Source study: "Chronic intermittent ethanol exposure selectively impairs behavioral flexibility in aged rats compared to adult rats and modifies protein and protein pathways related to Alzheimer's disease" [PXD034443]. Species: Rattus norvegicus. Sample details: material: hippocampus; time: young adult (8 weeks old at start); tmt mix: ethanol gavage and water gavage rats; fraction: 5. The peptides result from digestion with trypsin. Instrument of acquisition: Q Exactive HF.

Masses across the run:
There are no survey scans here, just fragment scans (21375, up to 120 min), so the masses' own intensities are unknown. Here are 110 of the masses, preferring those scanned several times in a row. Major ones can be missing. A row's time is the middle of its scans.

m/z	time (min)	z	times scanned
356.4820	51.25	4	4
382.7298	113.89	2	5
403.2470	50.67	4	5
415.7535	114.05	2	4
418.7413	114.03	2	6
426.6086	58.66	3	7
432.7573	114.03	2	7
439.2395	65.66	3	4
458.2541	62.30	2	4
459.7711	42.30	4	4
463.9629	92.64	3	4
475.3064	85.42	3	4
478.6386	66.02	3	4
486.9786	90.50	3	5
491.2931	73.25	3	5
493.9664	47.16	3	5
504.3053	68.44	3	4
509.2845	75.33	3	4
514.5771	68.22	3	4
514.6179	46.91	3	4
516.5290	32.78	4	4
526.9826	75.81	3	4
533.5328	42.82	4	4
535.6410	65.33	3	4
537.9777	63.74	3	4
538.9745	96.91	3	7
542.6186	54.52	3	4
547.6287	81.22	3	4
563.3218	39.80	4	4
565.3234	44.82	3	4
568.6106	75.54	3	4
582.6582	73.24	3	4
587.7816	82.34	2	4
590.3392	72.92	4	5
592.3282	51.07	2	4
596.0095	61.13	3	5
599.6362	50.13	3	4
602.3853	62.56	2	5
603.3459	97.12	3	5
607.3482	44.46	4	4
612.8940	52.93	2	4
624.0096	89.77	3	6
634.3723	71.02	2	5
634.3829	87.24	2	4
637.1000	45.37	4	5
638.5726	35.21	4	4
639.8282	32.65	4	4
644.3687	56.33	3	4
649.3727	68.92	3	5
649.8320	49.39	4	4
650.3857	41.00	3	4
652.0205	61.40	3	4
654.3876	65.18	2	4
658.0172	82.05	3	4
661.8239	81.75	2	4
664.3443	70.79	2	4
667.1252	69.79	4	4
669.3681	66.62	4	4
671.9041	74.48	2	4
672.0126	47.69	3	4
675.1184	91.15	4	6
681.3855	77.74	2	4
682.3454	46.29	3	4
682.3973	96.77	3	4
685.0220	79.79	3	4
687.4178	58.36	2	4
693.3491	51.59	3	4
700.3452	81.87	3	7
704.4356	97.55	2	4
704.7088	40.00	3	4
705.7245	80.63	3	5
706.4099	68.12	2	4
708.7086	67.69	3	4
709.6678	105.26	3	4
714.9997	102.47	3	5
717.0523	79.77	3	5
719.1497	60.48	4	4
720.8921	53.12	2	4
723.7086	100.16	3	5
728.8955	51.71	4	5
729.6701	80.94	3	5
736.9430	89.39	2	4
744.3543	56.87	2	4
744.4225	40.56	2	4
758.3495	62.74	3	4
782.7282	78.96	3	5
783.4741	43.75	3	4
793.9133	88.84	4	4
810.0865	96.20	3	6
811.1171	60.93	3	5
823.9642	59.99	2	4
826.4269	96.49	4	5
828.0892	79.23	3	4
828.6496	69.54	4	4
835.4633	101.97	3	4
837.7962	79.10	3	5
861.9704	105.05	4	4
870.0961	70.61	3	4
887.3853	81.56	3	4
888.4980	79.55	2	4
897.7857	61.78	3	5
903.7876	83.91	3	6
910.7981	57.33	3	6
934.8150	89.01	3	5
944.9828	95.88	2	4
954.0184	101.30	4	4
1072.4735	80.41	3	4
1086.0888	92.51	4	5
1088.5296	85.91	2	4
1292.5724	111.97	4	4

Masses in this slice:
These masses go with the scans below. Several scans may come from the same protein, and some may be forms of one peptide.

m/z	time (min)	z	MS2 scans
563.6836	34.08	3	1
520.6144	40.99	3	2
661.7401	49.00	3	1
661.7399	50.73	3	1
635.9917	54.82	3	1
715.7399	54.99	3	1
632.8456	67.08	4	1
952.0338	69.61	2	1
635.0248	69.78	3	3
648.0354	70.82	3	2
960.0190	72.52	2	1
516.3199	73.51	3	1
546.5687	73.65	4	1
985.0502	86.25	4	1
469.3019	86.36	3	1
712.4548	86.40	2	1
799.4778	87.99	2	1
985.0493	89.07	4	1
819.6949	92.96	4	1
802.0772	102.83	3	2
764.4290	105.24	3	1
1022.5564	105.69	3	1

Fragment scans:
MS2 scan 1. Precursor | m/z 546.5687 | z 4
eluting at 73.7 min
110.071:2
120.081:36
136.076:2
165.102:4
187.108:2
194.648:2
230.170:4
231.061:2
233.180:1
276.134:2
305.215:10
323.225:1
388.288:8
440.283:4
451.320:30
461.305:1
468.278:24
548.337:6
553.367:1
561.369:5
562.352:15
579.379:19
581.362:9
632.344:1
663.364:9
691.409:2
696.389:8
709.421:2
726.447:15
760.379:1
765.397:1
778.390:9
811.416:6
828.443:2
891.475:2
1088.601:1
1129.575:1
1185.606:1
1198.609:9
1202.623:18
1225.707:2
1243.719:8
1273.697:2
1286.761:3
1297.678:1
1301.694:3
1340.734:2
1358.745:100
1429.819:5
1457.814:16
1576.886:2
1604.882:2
Candidate: (+304.21)-YIDDK(+304.21)DVFQK(+304.21) (high)
Source protein: Cullin 2 (Cul2, D4A0H4)
Peaks accounted for: [(120.081, "immonium F"), (136.076, "immonium Y"), (231.061, "internal DD"), (276.134, "internal FQ"), (305.215, "intact tag"), (440.283, "a1"), (451.320, "y1"), (468.278, "b1"), (548.337, "internal DK(+304.21)"), (553.367, "a2"), (561.369, "y2-H2O"), (562.352, "y2-NH3"), (579.379, "y2"), (581.362, "b2"), (663.364, "internal DDK(+304.21)"), (696.389, "b3"), (709.421, "y3-NH3"), (726.447, "y3"), (778.390, "internal DDK(+304.21)D"), (811.416, "b4"), (1225.707, "b5-H2O"), (1243.719, "b5"), (1340.734, "b6-H2O"), (1358.745, "b6"), (1429.819, "a7"), (1457.814, "b7"), (1576.886, "a8"), (1604.882, "b8")]

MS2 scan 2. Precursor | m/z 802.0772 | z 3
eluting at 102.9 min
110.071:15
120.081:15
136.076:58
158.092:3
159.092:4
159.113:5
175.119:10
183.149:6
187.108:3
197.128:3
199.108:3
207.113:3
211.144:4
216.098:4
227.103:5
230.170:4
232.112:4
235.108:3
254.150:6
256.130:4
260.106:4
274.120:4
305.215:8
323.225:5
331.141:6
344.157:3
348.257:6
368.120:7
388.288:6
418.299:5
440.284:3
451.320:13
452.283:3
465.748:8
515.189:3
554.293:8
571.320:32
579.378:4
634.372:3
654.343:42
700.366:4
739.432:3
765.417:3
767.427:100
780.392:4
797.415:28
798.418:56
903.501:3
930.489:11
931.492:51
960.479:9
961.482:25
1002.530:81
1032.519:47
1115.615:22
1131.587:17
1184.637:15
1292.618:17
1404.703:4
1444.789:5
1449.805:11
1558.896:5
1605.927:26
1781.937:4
Candidate: (+304.21)-FSDIYALC(+57.02)VAYPEPLGER (high)
Source protein: Cullin 2 (Cul2, D4A0H4)
Peaks accounted for: [(120.081, "immonium F"), (136.076, "immonium Y"), (158.092, "y1-NH3"), (175.119, "y1"), (305.215, "intact tag"), (331.141, "internal C(+57.02)VA"), (344.157, "y3-NH3"), (452.283, "b1"), (554.293, "y5-NH3"), (571.320, "y5"), (654.343, "b3"), (700.366, "y6"), (739.432, "a4"), (767.427, "b4"), (780.392, "y7-NH3"), (797.415, "y7"), (930.489, "b5"), (960.479, "y8")]

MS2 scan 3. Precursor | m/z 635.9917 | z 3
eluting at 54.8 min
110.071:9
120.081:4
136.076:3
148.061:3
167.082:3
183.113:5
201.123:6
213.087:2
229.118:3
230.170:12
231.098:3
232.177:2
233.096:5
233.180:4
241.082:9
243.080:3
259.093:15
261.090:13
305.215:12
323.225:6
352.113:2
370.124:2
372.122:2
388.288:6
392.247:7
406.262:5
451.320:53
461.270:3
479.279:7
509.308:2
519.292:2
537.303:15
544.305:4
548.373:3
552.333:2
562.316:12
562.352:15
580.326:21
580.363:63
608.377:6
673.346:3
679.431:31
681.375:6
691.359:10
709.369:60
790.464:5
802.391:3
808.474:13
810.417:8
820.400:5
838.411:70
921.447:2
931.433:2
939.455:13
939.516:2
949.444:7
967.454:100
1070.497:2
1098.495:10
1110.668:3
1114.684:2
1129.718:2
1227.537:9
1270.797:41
Candidate: (+304.21)-SSTEEEMEVEK(+304.21) (high)
Source protein: Golgin B1 (Golgb1, G3V6A8)
Peaks accounted for: [(201.123, "internal EV-CO"), (213.087, "internal TE-H2O"), (229.118, "internal EV"), (231.098, "internal TE"), (233.096, "internal EM-CO"), (241.082, "internal EE-H2O"), (243.080, "internal EM-H2O"), (259.093, "internal EE"), (261.090, "internal EM"), (305.215, "intact tag"), (392.247, "b1"), (451.320, "y1"), (461.270, "b2-H2O"), (479.279, "b2"), (552.333, "a3"), (562.316, "b3-H2O"), (562.352, "y2-H2O"), (580.326, "b3"), (580.363, "y2"), (679.431, "y3"), (681.375, "a4"), (691.359, "b4-H2O"), (709.369, "b4"), (790.464, "y4-H2O"), (808.474, "y4"), (810.417, "a5"), (820.400, "b5-H2O"), (838.411, "b5"), (939.455, "a6"), (939.516, "y5"), (949.444, "b6-H2O"), (967.454, "b6"), (1070.497, "a7"), (1098.495, "b7"), (1227.537, "b8")]

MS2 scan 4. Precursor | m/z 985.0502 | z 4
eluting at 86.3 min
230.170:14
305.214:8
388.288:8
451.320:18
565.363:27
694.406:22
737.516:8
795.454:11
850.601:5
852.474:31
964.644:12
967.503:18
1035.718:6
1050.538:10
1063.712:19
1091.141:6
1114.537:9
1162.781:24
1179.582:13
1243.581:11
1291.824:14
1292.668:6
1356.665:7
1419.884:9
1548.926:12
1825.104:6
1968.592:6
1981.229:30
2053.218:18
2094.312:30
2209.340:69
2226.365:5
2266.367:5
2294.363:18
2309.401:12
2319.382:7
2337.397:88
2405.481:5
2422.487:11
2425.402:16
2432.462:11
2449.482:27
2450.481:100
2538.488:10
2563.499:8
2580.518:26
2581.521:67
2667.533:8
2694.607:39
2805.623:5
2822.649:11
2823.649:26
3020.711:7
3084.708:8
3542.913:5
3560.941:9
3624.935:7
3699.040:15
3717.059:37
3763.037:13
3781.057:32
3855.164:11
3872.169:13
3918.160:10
Candidate: (+304.21)-K(+304.21)LNVVEQEK(+304.21)IDQLMIEM(+15.99)DGTENK(+304.21) (high)
Source protein: Alpha-enolase (Eno1, P04764)
Peaks accounted for: [(305.214, "intact tag"), (451.320, "y1"), (565.363, "y2"), (694.406, "y3"), (737.516, "b1"), (795.454, "y4"), (850.601, "b2"), (852.474, "y5"), (964.644, "b3"), (967.503, "y6"), (1035.718, "a4"), (1050.538, "y7-CH4SO"), (1063.712, "b4"), (1114.537, "y7"), (1162.781, "b5"), (1179.582, "y8-CH4SO"), (1243.581, "y8"), (1291.824, "b6"), (1292.668, "y9-CH4SO"), (1356.665, "y9"), (1419.884, "b7"), (1548.926, "b8"), (1981.229, "b9"), (2094.312, "b10"), (2209.340, "b11"), (2309.401, "a12"), (2319.382, "b12-H2O"), (2337.397, "b12"), (2422.487, "a13"), (2432.462, "b13-H2O"), (2450.481, "b13"), (2563.499, "b14-H2O"), (2581.521, "b14"), (2694.607, "b15"), (2805.623, "b16-H2O"), (2823.649, "b16")]

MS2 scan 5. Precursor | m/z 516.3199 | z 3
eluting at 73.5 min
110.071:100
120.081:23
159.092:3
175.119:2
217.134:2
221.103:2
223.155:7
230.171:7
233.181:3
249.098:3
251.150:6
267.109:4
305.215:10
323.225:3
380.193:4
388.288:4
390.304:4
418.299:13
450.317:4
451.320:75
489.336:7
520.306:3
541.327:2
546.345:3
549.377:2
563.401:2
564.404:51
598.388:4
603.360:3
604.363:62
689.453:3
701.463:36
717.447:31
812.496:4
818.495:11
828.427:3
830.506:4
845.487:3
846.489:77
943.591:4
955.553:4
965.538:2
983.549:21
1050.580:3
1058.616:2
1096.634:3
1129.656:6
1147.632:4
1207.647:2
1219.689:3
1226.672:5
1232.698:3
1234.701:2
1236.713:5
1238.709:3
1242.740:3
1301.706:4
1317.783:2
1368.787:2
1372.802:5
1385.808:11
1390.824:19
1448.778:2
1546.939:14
Candidate: (+304.21)-IADLEHLK(+304.21) (high)
Source protein: Golgin B1 (Golgb1, G3V6A8)
Peaks accounted for: [(110.071, "immonium H"), (223.155, "internal HL-CO"), (249.098, "internal EH-H2O"), (251.150, "internal HL"), (267.109, "internal EH"), (305.215, "intact tag"), (380.193, "internal LEH"), (390.304, "a1"), (418.299, "b1"), (451.320, "y1"), (489.336, "b2"), (564.404, "y2"), (604.363, "b3"), (689.453, "a4"), (701.463, "y3"), (717.447, "b4"), (812.496, "y4-H2O"), (818.495, "a5"), (830.506, "y4"), (846.489, "b5"), (943.591, "y5"), (955.553, "a6"), (965.538, "b6-H2O"), (983.549, "b6"), (1058.616, "y6"), (1096.634, "b7"), (1129.656, "y7"), (1546.939, "precursor")]

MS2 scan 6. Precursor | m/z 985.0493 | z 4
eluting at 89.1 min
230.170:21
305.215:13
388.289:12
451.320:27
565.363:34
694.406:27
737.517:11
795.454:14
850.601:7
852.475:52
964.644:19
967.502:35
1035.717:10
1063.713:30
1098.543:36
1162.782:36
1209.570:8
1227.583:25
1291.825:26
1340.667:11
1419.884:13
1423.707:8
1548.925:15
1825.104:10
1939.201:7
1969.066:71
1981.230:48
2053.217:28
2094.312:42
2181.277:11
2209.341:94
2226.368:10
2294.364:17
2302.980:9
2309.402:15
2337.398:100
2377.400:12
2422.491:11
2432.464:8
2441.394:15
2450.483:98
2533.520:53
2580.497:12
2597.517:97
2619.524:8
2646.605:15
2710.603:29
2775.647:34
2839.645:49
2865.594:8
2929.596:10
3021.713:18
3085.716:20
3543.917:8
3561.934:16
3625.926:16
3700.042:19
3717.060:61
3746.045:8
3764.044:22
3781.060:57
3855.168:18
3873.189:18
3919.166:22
The same precursor as scan 4, but 3 min later. A modification may sit on another residue here, which would move the fragments between the two sites. Shared peaks include that scan's b12, b13, y1, y2, y3, y4, y5 and y6.
Candidate: (+304.21)-K(+304.21)LNVVEQEK(+304.21)IDQLM(+15.99)IEMDGTENK(+304.21) (high)
Source protein: Alpha-enolase (Eno1, P04764)
Peaks accounted for: [(305.215, "intact tag"), (451.320, "y1"), (565.363, "y2"), (694.406, "y3"), (737.517, "b1"), (795.454, "y4"), (850.601, "b2"), (852.475, "y5"), (964.644, "b3"), (967.502, "y6"), (1035.717, "a4"), (1063.713, "b4"), (1098.543, "y7"), (1162.782, "b5"), (1209.570, "y8-H2O"), (1227.583, "y8"), (1291.825, "b6"), (1340.667, "y9"), (1419.884, "b7"), (1423.707, "y10-CH4SO"), (1548.925, "b8"), (1981.230, "b9"), (2094.312, "b10"), (2209.341, "b11"), (2309.402, "a12"), (2337.398, "b12"), (2422.491, "a13"), (2432.464, "b13-H2O"), (2450.483, "b13"), (2533.520, "b14-CH4SO"), (2580.497, "b14-NH3"), (2597.517, "b14"), (2646.605, "b15-CH4SO"), (2710.603, "b15"), (2775.647, "b16-CH4SO"), (2839.645, "b16"), (3021.713, "b18-CH4SO"), (3085.716, "b18")]

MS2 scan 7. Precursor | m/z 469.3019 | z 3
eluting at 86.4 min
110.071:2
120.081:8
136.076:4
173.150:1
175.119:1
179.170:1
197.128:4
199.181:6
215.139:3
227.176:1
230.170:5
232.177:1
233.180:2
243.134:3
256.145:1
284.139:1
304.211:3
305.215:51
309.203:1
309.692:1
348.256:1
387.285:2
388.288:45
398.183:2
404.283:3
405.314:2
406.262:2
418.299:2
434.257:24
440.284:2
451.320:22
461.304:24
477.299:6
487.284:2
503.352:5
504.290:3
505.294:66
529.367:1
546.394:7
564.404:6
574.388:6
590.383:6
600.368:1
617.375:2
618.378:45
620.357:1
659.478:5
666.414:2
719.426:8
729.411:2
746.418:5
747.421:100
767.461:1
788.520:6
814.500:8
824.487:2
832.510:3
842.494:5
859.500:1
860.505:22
Candidate: no reliable match

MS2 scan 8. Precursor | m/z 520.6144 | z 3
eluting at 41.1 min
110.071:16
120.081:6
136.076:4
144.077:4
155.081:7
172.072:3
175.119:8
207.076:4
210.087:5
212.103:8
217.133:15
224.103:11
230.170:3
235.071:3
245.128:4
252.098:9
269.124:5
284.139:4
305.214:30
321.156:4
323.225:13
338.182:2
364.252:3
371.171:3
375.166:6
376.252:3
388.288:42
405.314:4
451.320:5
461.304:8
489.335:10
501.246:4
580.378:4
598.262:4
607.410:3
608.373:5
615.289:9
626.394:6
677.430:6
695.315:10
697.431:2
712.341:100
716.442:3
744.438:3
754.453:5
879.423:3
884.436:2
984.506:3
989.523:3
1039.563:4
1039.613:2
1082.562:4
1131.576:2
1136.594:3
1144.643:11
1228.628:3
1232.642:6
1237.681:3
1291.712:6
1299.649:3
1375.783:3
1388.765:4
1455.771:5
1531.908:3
Candidate: NGPFK(+304.21)PNYYR (high)
Source protein: S-adenosylhomocysteine hydrolase-like protein 1 (Ahcyl1, B5DFN2)
Peaks accounted for: [(120.081, "immonium F"), (136.076, "immonium Y"), (144.077, "a2"), (172.072, "b2"), (175.119, "y1"), (252.098, "b3-NH3"), (269.124, "b3"), (305.214, "intact tag"), (321.156, "y2-NH3"), (338.182, "y2"), (375.166, "internal PNY"), (501.246, "y3"), (598.262, "y4-NH3"), (615.289, "y4"), (677.430, "internal PFK(+304.21)"), (695.315, "y5-NH3"), (712.341, "y5"), (1144.643, "y6"), (1291.712, "y7"), (1388.765, "y8")]

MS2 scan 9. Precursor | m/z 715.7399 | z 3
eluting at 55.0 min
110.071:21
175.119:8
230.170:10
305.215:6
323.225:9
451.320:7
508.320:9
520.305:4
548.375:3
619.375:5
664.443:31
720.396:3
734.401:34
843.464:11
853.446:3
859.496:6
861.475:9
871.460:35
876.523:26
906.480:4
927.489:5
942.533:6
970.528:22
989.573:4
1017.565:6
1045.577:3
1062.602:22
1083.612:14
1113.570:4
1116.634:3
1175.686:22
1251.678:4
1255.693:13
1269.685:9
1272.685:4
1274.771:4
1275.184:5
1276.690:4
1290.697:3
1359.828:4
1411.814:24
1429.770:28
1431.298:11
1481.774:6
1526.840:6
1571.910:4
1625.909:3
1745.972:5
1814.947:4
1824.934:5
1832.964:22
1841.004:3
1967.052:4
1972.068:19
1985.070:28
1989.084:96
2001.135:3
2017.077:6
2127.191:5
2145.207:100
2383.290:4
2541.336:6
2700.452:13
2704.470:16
Candidate: (+304.21)-SQVDHVIWPDGK(+304.21)R (high)
Source protein: S-adenosylhomocysteine hydrolase-like protein 1 (Ahcyl1, B5DFN2)
Peaks accounted for: [(110.071, "immonium H"), (175.119, "y1"), (305.215, "intact tag"), (520.305, "b2"), (619.375, "b3"), (664.443, "y3"), (734.401, "b4"), (843.464, "a5"), (853.446, "b5-H2O"), (859.496, "y5-NH3"), (871.460, "b5"), (876.523, "y5"), (942.533, "a6"), (970.528, "b6"), (1045.577, "y6-NH3"), (1062.602, "y6"), (1083.612, "b7"), (1175.686, "y7"), (1251.678, "b8-H2O"), (1269.685, "b8"), (1411.814, "y9"), (1481.774, "b10"), (1526.840, "y10"), (1625.909, "y11"), (2145.207, "precursor")]

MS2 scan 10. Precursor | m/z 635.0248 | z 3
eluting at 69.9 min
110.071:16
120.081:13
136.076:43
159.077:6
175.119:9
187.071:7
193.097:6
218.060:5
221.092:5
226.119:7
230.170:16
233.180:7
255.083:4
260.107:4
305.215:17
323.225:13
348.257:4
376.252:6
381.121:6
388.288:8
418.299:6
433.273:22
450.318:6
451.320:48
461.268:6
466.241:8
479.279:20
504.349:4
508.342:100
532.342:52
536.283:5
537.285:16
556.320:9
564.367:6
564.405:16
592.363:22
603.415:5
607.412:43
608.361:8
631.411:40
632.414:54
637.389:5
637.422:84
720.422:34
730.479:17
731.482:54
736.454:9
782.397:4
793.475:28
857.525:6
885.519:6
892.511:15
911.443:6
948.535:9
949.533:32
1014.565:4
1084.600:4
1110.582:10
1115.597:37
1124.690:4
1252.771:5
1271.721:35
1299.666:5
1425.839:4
Candidate: (+304.21)-QVVVC(+57.02)GYGEVGK(+304.21) (high)
Source protein: S-adenosylhomocysteine hydrolase-like protein 1 (Ahcyl1, B5DFN2)
Peaks accounted for: [(136.076, "immonium Y"), (305.215, "intact tag"), (381.121, "internal C(+57.02)GY"), (433.273, "b1"), (451.320, "y1"), (504.349, "a2"), (508.342, "y2"), (532.342, "b2"), (603.415, "a3"), (607.412, "y3"), (631.411, "b3"), (730.479, "b4"), (736.454, "y4"), (793.475, "y5")]

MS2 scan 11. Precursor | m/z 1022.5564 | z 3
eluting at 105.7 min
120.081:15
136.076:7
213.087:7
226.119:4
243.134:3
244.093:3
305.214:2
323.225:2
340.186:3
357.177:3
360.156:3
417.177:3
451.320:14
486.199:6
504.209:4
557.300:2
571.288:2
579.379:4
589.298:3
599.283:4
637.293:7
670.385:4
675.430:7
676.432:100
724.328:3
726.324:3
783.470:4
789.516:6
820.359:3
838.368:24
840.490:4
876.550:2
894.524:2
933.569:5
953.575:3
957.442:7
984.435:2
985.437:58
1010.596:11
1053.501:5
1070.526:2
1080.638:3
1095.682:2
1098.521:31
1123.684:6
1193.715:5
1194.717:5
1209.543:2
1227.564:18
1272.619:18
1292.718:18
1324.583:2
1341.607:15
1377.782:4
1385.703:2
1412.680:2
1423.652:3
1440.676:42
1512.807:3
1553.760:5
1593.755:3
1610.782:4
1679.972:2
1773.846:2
Candidate: (+304.21)-DHLIGIGIAPLEFLPGENADSLGLSGR (fairly high)
Source protein: Iron-responsive element-binding protein 2 (Ireb2, Q62751)
Peaks accounted for: [(120.081, "immonium F"), (305.214, "intact tag"), (557.300, "b2"), (670.385, "b3"), (783.470, "b4"), (840.490, "b5"), (953.575, "b6"), (1010.596, "b7"), (1095.682, "a8"), (1123.684, "b8"), (1194.717, "b9"), (1272.619, "y13"), (1385.703, "y14")]
Probable second peptide in the scan: (+304.21)-GC(+57.02)DSNFIENVLGYPDFGSIPQK(+304.21), 3+, precursor 1022.52. Ions: y1 451.320, y2 579.379, b3 637.293, y3 676.432, b4 724.328, y4 789.516, b5 838.368, y5 876.550, y6 933.569, b6 985.437, y7 1080.638, b7 1098.521, b8 1227.564, y9 1292.718, b9 1341.607, b10 1440.676, y11 1512.807, b11 1553.760, b12 1610.782, b13 1773.846

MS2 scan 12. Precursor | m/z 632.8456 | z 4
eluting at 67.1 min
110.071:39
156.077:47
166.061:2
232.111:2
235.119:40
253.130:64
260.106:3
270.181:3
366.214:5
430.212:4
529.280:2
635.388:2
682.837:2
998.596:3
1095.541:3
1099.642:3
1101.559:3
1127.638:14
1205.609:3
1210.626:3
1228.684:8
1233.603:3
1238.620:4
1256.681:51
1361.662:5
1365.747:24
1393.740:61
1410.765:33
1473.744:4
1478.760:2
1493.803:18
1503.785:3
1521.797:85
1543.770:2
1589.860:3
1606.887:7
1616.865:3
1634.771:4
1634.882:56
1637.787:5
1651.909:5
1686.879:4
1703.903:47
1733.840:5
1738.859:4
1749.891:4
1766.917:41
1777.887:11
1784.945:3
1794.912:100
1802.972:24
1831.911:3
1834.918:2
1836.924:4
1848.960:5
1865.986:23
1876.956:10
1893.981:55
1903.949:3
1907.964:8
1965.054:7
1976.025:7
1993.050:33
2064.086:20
Candidate: (+304.21)-K(+304.21)TC(+57.02)EEHQLC(+57.02)VVAVLPH (high)
Source protein: Protein disulfide-isomerase A6 (Pdia6, Q63081)
Peaks accounted for: [(110.071, "immonium H"), (156.077, "y1"), (232.111, "internal C(+57.02)V-CO"), (235.119, "y2-H2O"), (253.130, "y2"), (260.106, "internal C(+57.02)V"), (270.181, "internal VVA"), (366.214, "y3"), (430.212, "internal C(+57.02)VVA"), (635.388, "y6"), (998.596, "b3"), (1099.642, "a4"), (1127.638, "b4"), (1228.684, "a5"), (1256.681, "b5"), (1365.747, "a6"), (1393.740, "b6"), (1493.803, "a7"), (1503.785, "b7-H2O"), (1521.797, "b7"), (1606.887, "a8"), (1616.865, "b8-H2O"), (1634.882, "b8"), (1766.917, "a9"), (1777.887, "b9-NH3"), (1794.912, "b9"), (1865.986, "a10"), (1876.956, "b10-NH3"), (1893.981, "b10"), (1965.054, "a11"), (1976.025, "b11-NH3"), (1993.050, "b11"), (2064.086, "b12")]

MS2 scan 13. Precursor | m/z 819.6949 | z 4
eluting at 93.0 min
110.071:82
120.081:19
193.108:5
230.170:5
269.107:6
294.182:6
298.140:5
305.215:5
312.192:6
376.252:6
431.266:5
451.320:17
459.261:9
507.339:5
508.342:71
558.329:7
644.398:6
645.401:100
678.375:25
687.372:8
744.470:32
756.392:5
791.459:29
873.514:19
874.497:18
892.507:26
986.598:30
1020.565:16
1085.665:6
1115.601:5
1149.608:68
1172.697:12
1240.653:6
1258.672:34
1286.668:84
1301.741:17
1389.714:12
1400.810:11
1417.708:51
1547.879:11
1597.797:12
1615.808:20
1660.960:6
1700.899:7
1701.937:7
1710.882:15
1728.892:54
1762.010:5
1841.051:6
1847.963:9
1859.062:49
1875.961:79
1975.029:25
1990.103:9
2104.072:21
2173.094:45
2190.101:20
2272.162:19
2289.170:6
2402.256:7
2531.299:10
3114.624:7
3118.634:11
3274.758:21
Candidate: (+304.21)-ATSNLTQEHMPTLFVESVLEVHGK(+304.21) (high)
Source protein: Cullin 2 (Cul2, D4A0H4)
Peaks accounted for: [(110.071, "immonium H"), (120.081, "immonium F"), (269.107, "internal HM"), (294.182, "internal PTL-H2O"), (305.215, "intact tag"), (312.192, "internal PTL"), (376.252, "b1"), (451.320, "y1"), (459.261, "internal PTLF"), (508.342, "y2"), (558.329, "internal PTLFV"), (645.401, "y3"), (678.375, "b4"), (687.372, "internal PTLFVE"), (744.470, "y4"), (791.459, "b5"), (873.514, "y5"), (874.497, "b6-H2O"), (892.507, "b6"), (986.598, "y6"), (1020.565, "b7"), (1085.665, "y7"), (1149.608, "b8"), (1172.697, "y8"), (1258.672, "a9"), (1286.668, "b9"), (1301.741, "y9"), (1389.714, "a10"), (1400.810, "y10"), (1417.708, "b10"), (1547.879, "y11"), (1597.797, "b12-H2O"), (1615.808, "b12"), (1660.960, "y12"), (1700.899, "a13"), (1710.882, "b13-H2O"), (1728.892, "b13"), (1762.010, "y13"), (1841.051, "y14-H2O"), (1847.963, "a14"), (1859.062, "y14"), (1875.961, "b14"), (1975.029, "b15"), (1990.103, "y15"), (2104.072, "b16"), (2173.094, "b17-H2O"), (2272.162, "b18-H2O")]

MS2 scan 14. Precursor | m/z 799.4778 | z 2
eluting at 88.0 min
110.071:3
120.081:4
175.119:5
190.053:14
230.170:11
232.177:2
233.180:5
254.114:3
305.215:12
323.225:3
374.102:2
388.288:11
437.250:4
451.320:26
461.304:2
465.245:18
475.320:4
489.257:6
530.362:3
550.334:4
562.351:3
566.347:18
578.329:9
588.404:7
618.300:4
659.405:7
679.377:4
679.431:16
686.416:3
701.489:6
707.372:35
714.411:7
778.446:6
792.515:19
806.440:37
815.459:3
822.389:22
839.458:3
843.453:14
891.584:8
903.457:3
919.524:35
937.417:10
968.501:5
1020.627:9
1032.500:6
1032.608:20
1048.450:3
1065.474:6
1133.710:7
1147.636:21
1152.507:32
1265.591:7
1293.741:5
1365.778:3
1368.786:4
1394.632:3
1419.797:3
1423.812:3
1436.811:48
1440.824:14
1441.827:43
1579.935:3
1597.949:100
Candidate: (+304.21)-C(+57.02)IEVLIDK(+304.21) (high)
Source protein: Cullin 2 (Cul2, D4A0H4)
Peaks accounted for: [(305.215, "intact tag"), (437.250, "a1"), (451.320, "y1"), (465.245, "b1"), (550.334, "a2"), (566.347, "y2"), (578.329, "b2"), (679.377, "a3"), (679.431, "y3"), (707.372, "b3"), (778.446, "a4"), (792.515, "y4"), (806.440, "b4"), (891.584, "y5"), (919.524, "b5"), (1020.627, "y6"), (1032.608, "b6"), (1133.710, "y7"), (1147.636, "b7"), (1597.949, "precursor")]

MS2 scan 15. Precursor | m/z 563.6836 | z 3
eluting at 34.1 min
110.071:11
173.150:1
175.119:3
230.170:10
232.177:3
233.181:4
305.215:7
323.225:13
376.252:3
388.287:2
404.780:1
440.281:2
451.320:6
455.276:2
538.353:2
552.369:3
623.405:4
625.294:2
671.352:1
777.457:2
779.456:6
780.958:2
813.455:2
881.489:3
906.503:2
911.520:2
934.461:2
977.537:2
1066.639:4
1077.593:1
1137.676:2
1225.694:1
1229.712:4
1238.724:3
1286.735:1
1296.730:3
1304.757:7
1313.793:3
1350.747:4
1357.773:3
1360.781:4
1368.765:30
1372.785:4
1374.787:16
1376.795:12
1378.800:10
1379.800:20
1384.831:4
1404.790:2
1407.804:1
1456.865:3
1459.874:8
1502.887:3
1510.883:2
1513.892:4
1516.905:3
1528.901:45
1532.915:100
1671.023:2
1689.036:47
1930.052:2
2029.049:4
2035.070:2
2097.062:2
Candidate: (+304.21)-AK(+304.21)EEATK(+304.21) (fairly high)
Source protein: 1-phosphatidylinositol 4,5-bisphosphate phosphodiesterase beta-2 (Plcb2, O89040)
Peaks accounted for: [(305.215, "intact tag"), (376.252, "b1"), (404.780, "b2^2"), (451.320, "y1"), (552.369, "y2"), (623.405, "y3"), (881.489, "y5"), (1066.639, "b4"), (1137.676, "b5"), (1238.724, "b6"), (1313.793, "y6"), (1689.036, "precursor")]

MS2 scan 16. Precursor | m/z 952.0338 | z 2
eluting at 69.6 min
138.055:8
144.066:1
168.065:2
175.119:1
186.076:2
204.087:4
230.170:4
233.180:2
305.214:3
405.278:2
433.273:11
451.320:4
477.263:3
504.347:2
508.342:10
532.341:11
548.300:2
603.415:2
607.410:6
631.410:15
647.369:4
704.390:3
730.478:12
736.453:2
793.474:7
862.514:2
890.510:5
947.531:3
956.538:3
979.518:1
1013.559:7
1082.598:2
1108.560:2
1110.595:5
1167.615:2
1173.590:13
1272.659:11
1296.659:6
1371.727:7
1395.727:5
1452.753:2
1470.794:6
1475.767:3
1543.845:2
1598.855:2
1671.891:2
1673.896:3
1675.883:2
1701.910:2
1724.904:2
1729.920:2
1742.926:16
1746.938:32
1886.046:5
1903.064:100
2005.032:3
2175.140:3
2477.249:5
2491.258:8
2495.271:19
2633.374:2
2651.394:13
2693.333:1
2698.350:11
The same neutral mass as scan 10, at another charge and at about the same time. The peaks in common include that scan's b2, b3, b4, y1, y2, y3, y4 and y5.
Candidate: (+304.21)-QVVVC(+57.02)GYGEVGK(+304.21) (high)
Source protein: S-adenosylhomocysteine hydrolase-like protein 1 (Ahcyl1, B5DFN2)
Peaks accounted for: [(305.214, "intact tag"), (405.278, "a1"), (433.273, "b1"), (451.320, "y1"), (504.347, "a2"), (508.342, "y2"), (532.341, "b2"), (603.415, "a3"), (607.410, "y3"), (631.410, "b3"), (730.478, "b4"), (736.453, "y4"), (793.474, "y5"), (862.514, "a5"), (890.510, "b5"), (947.531, "b6"), (956.538, "y6"), (1013.559, "y7"), (1082.598, "a7"), (1110.595, "b7"), (1167.615, "b8"), (1173.590, "y8"), (1272.659, "y9"), (1296.659, "b9"), (1371.727, "y10"), (1395.727, "b10"), (1452.753, "b11"), (1470.794, "y11"), (1903.064, "precursor")]

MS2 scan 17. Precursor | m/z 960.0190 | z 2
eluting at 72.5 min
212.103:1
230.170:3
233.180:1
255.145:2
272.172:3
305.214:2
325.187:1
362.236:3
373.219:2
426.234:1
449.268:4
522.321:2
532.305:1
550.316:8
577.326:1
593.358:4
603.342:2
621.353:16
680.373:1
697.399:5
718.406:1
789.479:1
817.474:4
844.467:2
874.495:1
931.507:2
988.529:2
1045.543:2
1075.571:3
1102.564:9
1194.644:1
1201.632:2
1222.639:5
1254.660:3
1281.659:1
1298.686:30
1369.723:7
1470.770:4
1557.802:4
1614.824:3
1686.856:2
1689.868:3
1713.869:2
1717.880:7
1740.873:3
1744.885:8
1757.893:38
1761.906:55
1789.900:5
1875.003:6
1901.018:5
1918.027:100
Candidate: (+304.21)-GSTAPVGGGSFPNITPR (high)
Source protein: Protein disulfide-isomerase A6 (Pdia6, Q63081)
Peaks accounted for: [(255.145, "y2-NH3"), (272.172, "y2"), (305.214, "intact tag"), (325.187, "internal PNI"), (362.236, "b1"), (373.219, "y3"), (426.234, "internal PNIT"), (449.268, "b2"), (522.321, "a3"), (532.305, "b3-H2O"), (550.316, "b3"), (593.358, "a4"), (603.342, "b4-H2O"), (621.353, "b4"), (680.373, "y6-NH3"), (697.399, "y6"), (718.406, "b5"), (789.479, "a6"), (817.474, "b6"), (844.467, "y7"), (874.495, "b7"), (988.529, "b9"), (1045.543, "y10"), (1075.571, "b10"), (1102.564, "y11"), (1194.644, "a11"), (1201.632, "y12"), (1222.639, "b11"), (1281.659, "y13-NH3"), (1298.686, "y13"), (1369.723, "y14"), (1470.770, "y15"), (1557.802, "y16")]

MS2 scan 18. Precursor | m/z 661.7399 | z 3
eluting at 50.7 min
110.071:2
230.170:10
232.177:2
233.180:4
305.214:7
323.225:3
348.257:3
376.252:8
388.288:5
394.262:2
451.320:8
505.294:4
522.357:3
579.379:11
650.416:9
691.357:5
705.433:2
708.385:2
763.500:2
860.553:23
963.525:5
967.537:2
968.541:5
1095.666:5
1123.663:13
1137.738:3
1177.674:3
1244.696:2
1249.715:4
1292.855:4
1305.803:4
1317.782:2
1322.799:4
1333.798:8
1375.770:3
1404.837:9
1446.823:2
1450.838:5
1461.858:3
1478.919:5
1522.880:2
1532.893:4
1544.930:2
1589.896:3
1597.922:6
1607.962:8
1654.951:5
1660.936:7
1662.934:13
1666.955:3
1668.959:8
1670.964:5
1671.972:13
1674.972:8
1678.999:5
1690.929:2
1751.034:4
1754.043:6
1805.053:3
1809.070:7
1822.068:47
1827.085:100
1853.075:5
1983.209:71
Candidate: (+304.21)-AQ(+0.98)GEK(+304.21)PLAGAK(+304.21) (high)
Source protein: S-adenosylhomocysteine hydrolase-like protein 1 (Ahcyl1, B5DFN2)
Peaks accounted for: [(305.214, "intact tag"), (348.257, "a1"), (376.252, "b1"), (451.320, "y1"), (505.294, "b2"), (522.357, "y2"), (579.379, "y3"), (650.416, "y4"), (691.357, "b4"), (763.500, "y5"), (860.553, "y6"), (1095.666, "a5"), (1123.663, "b5"), (1292.855, "y7"), (1305.803, "a7"), (1333.798, "b7"), (1404.837, "b8"), (1461.858, "b9"), (1478.919, "y9"), (1532.893, "b10"), (1607.962, "y10"), (1983.209, "precursor")]

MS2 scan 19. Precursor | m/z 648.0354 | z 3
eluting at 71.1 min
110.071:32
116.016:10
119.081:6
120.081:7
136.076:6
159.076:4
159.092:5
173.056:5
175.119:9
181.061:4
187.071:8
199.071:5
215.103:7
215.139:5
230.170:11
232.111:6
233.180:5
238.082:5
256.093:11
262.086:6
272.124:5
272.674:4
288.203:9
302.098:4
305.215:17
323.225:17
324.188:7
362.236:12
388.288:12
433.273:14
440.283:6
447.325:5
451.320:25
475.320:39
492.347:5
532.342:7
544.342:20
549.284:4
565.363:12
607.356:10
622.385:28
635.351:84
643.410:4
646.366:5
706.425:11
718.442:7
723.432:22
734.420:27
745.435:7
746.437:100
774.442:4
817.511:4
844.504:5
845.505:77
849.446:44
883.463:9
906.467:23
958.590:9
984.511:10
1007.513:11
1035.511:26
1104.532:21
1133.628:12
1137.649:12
Candidate: (+304.21)-QVDVVITC(+57.02)TGNK(+304.21) (high)
Source protein: S-adenosylhomocysteine hydrolase-like protein 1 (Ahcyl1, B5DFN2)
Peaks accounted for: [(305.215, "intact tag"), (433.273, "b1"), (451.320, "y1"), (532.342, "b2"), (565.363, "y2"), (622.385, "y3"), (718.442, "a4"), (723.432, "y4"), (746.437, "b4"), (817.511, "a5"), (845.505, "b5"), (883.463, "y5"), (958.590, "b6"), (984.511, "y6")]

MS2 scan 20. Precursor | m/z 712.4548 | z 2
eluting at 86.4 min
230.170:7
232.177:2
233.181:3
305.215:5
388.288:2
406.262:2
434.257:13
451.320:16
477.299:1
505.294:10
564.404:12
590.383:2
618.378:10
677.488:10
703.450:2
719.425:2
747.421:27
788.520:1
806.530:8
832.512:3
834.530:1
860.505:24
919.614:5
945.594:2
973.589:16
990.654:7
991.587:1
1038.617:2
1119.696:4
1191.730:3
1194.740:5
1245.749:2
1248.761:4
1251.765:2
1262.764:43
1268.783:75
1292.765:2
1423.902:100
Candidate: (+304.21)-EALELLK(+304.21) (low); (+304.21)-EALELIK(+304.21) (low)
Source protein: Alpha-enolase (Eno1, P04764) (or a close relative)
Peaks accounted for, taking the likeliest candidate: [(305.215, "intact tag"), (406.262, "a1"), (434.257, "b1"), (451.320, "y1"), (477.299, "a2"), (505.294, "b2"), (564.404, "y2"), (590.383, "a3"), (618.378, "b3"), (677.488, "y3"), (703.450, "precursor-H2O^2"), (719.425, "a4"), (747.421, "b4"), (788.520, "y4-H2O"), (806.530, "y4"), (832.512, "a5"), (860.505, "b5"), (919.614, "y5"), (945.594, "a6"), (973.589, "b6"), (990.654, "y6"), (1423.902, "precursor")]

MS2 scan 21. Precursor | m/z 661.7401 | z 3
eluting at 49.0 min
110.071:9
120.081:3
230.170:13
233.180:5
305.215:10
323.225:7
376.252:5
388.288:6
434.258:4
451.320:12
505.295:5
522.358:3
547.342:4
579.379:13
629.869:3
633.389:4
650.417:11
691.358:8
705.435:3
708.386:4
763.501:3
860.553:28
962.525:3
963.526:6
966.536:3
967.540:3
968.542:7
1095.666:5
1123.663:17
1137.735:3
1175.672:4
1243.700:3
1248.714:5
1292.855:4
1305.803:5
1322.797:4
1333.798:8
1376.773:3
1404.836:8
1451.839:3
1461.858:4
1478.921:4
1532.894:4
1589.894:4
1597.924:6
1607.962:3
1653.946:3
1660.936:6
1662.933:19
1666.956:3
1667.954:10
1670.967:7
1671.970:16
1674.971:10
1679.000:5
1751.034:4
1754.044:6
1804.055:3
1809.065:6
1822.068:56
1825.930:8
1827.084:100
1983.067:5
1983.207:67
The same precursor as scan 18, but 2 min earlier. Recurring here: that scan's y2, y3, y4, y5, y6, y7, y9 and y10.
Candidate: (+304.21)-AQ(+0.98)GEK(+304.21)PLAGAK(+304.21) (high)
Source protein: S-adenosylhomocysteine hydrolase-like protein 1 (Ahcyl1, B5DFN2)
Peaks accounted for: [(305.215, "intact tag"), (376.252, "b1"), (451.320, "y1"), (505.295, "b2"), (522.358, "y2"), (579.379, "y3"), (633.389, "y4-NH3"), (650.417, "y4"), (691.358, "b4"), (763.501, "y5"), (860.553, "y6"), (1095.666, "a5"), (1123.663, "b5"), (1292.855, "y7"), (1305.803, "a7"), (1333.798, "b7"), (1404.836, "b8"), (1461.858, "b9"), (1478.921, "y9"), (1532.894, "b10"), (1607.962, "y10"), (1983.207, "precursor")]

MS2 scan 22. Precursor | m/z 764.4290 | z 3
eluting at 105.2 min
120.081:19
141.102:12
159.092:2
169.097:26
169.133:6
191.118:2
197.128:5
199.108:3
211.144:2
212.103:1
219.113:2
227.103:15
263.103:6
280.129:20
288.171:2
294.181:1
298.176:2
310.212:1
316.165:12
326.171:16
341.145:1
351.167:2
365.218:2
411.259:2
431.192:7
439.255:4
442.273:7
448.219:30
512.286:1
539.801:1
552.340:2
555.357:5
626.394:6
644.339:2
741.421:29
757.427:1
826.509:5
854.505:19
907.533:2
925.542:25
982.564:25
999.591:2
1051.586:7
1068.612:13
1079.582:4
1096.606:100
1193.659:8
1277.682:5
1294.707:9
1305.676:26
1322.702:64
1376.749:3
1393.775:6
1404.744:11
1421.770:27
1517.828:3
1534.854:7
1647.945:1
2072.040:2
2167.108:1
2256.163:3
Candidate: (+304.21)-HIADLAGNPEVILPVPAFN (high)
Source protein: Alpha-enolase (Eno1, P04764)
Peaks accounted for: [(120.081, "immonium F"), (141.102, "internal PA-CO"), (169.097, "internal PA"), (169.133, "internal PV-CO"), (191.118, "internal AF-CO"), (197.128, "internal PV"), (199.108, "internal PE-CO"), (211.144, "internal LP"), (212.103, "internal NP"), (219.113, "internal AF"), (227.103, "internal PE"), (263.103, "y2-NH3"), (280.129, "y2"), (294.181, "internal PVP"), (310.212, "internal LPV"), (316.165, "internal PAF"), (326.171, "internal PEV"), (341.145, "internal NPE"), (351.167, "y3"), (365.218, "internal PVPA"), (431.192, "y4-NH3"), (439.255, "internal PEVI"), (442.273, "b1"), (448.219, "y4"), (512.286, "internal PVPAF"), (539.801, "b8-H2O^2"), (552.340, "internal PEVIL"), (555.357, "b2"), (626.394, "b3"), (644.339, "y6"), (741.421, "b4"), (757.427, "y7"), (826.509, "a5"), (854.505, "b5"), (907.533, "b6-H2O"), (925.542, "b6"), (982.564, "b7"), (1068.612, "a8"), (1079.582, "b8-NH3"), (1096.606, "b8"), (1193.659, "b9"), (1294.707, "a10"), (1305.676, "b10-NH3"), (1322.702, "b10"), (1393.775, "a11"), (1404.744, "b11-NH3"), (1421.770, "b11"), (1517.828, "b12-NH3"), (1534.854, "b12"), (1647.945, "b13")]

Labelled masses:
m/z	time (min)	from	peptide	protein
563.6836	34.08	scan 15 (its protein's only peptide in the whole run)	(+304.21)-AK(+304.21)EEATK(+304.21)	Plcb2 (rests on one peptide)
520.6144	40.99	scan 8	NGPFK(+304.21)PNYYR	Ahcyl1
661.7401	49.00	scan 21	(+304.21)-AQ(+0.98)GEK(+304.21)PLAGAK(+304.21)	Ahcyl1
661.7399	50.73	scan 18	(+304.21)-AQ(+0.98)GEK(+304.21)PLAGAK(+304.21)	Ahcyl1
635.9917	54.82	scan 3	(+304.21)-SSTEEEMEVEK(+304.21)	Golgb1
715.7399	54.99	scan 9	(+304.21)-SQVDHVIWPDGK(+304.21)R	Ahcyl1
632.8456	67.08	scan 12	(+304.21)-K(+304.21)TC(+57.02)EEHQLC(+57.02)VVAVLPH	Pdia6
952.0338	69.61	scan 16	(+304.21)-QVVVC(+57.02)GYGEVGK(+304.21)	Ahcyl1
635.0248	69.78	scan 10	(+304.21)-QVVVC(+57.02)GYGEVGK(+304.21)	Ahcyl1
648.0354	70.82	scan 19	(+304.21)-QVDVVITC(+57.02)TGNK(+304.21)	Ahcyl1
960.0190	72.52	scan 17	(+304.21)-GSTAPVGGGSFPNITPR	Pdia6
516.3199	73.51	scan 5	(+304.21)-IADLEHLK(+304.21)	Golgb1
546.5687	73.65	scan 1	(+304.21)-YIDDK(+304.21)DVFQK(+304.21)	Cul2
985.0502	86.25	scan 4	(+304.21)-K(+304.21)LNVVEQEK(+304.21)IDQLMIEM(+15.99)DGTENK(+304.21)	Eno1
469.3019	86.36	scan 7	unknown	-
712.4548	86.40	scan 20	(+304.21)-EALELLK(+304.21) (I or L uncertain)	Eno1 (or a close relative)
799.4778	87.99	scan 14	(+304.21)-C(+57.02)IEVLIDK(+304.21)	Cul2
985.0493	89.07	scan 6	(+304.21)-K(+304.21)LNVVEQEK(+304.21)IDQLM(+15.99)IEMDGTENK(+304.21)	Eno1
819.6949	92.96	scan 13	(+304.21)-ATSNLTQEHMPTLFVESVLEVHGK(+304.21)	Cul2
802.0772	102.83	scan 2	(+304.21)-FSDIYALC(+57.02)VAYPEPLGER	Cul2
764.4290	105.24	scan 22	(+304.21)-HIADLAGNPEVILPVPAFN	Eno1
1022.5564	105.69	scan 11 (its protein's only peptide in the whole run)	(+304.21)-DHLIGIGIAPLEFLPGENADSLGLSGR	Ireb2 (rests on one peptide)

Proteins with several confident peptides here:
- Scans 1, 2, 13 and 14: 4 peptides of Cullin 2 (Cul2, D4A0H4). These scans cover residues 39-56, 326-349, 424-433 and 721-728 of its 745 residues.
- Scans 3 and 5: 2 peptides of Golgin B1 (Golgb1, G3V6A8). These scans cover residues 136-146 and 1359-1366 of its 3228 residues.
- Scans 4, 6, 20 and 22: 3 peptides of Alpha-enolase (Eno1, P04764). These scans cover residues 81-103, 133-151 and 222-228 of its 434 residues. 1 of the peptides could also come from a close relative.
- Scans 8, 9, 10, 16, 18, 19 and 21: 5 peptides of S-adenosylhomocysteine hydrolase-like protein 1 (Ahcyl1, B5DFN2). These scans cover residues 90-100, 266-277, 319-330, 374-386 and 473-482 of its 483 residues.
- Scans 12 and 17: 2 peptides of Protein disulfide-isomerase A6 (Pdia6, Q63081). These scans cover residues 289-304 and 393-409 of its 440 residues.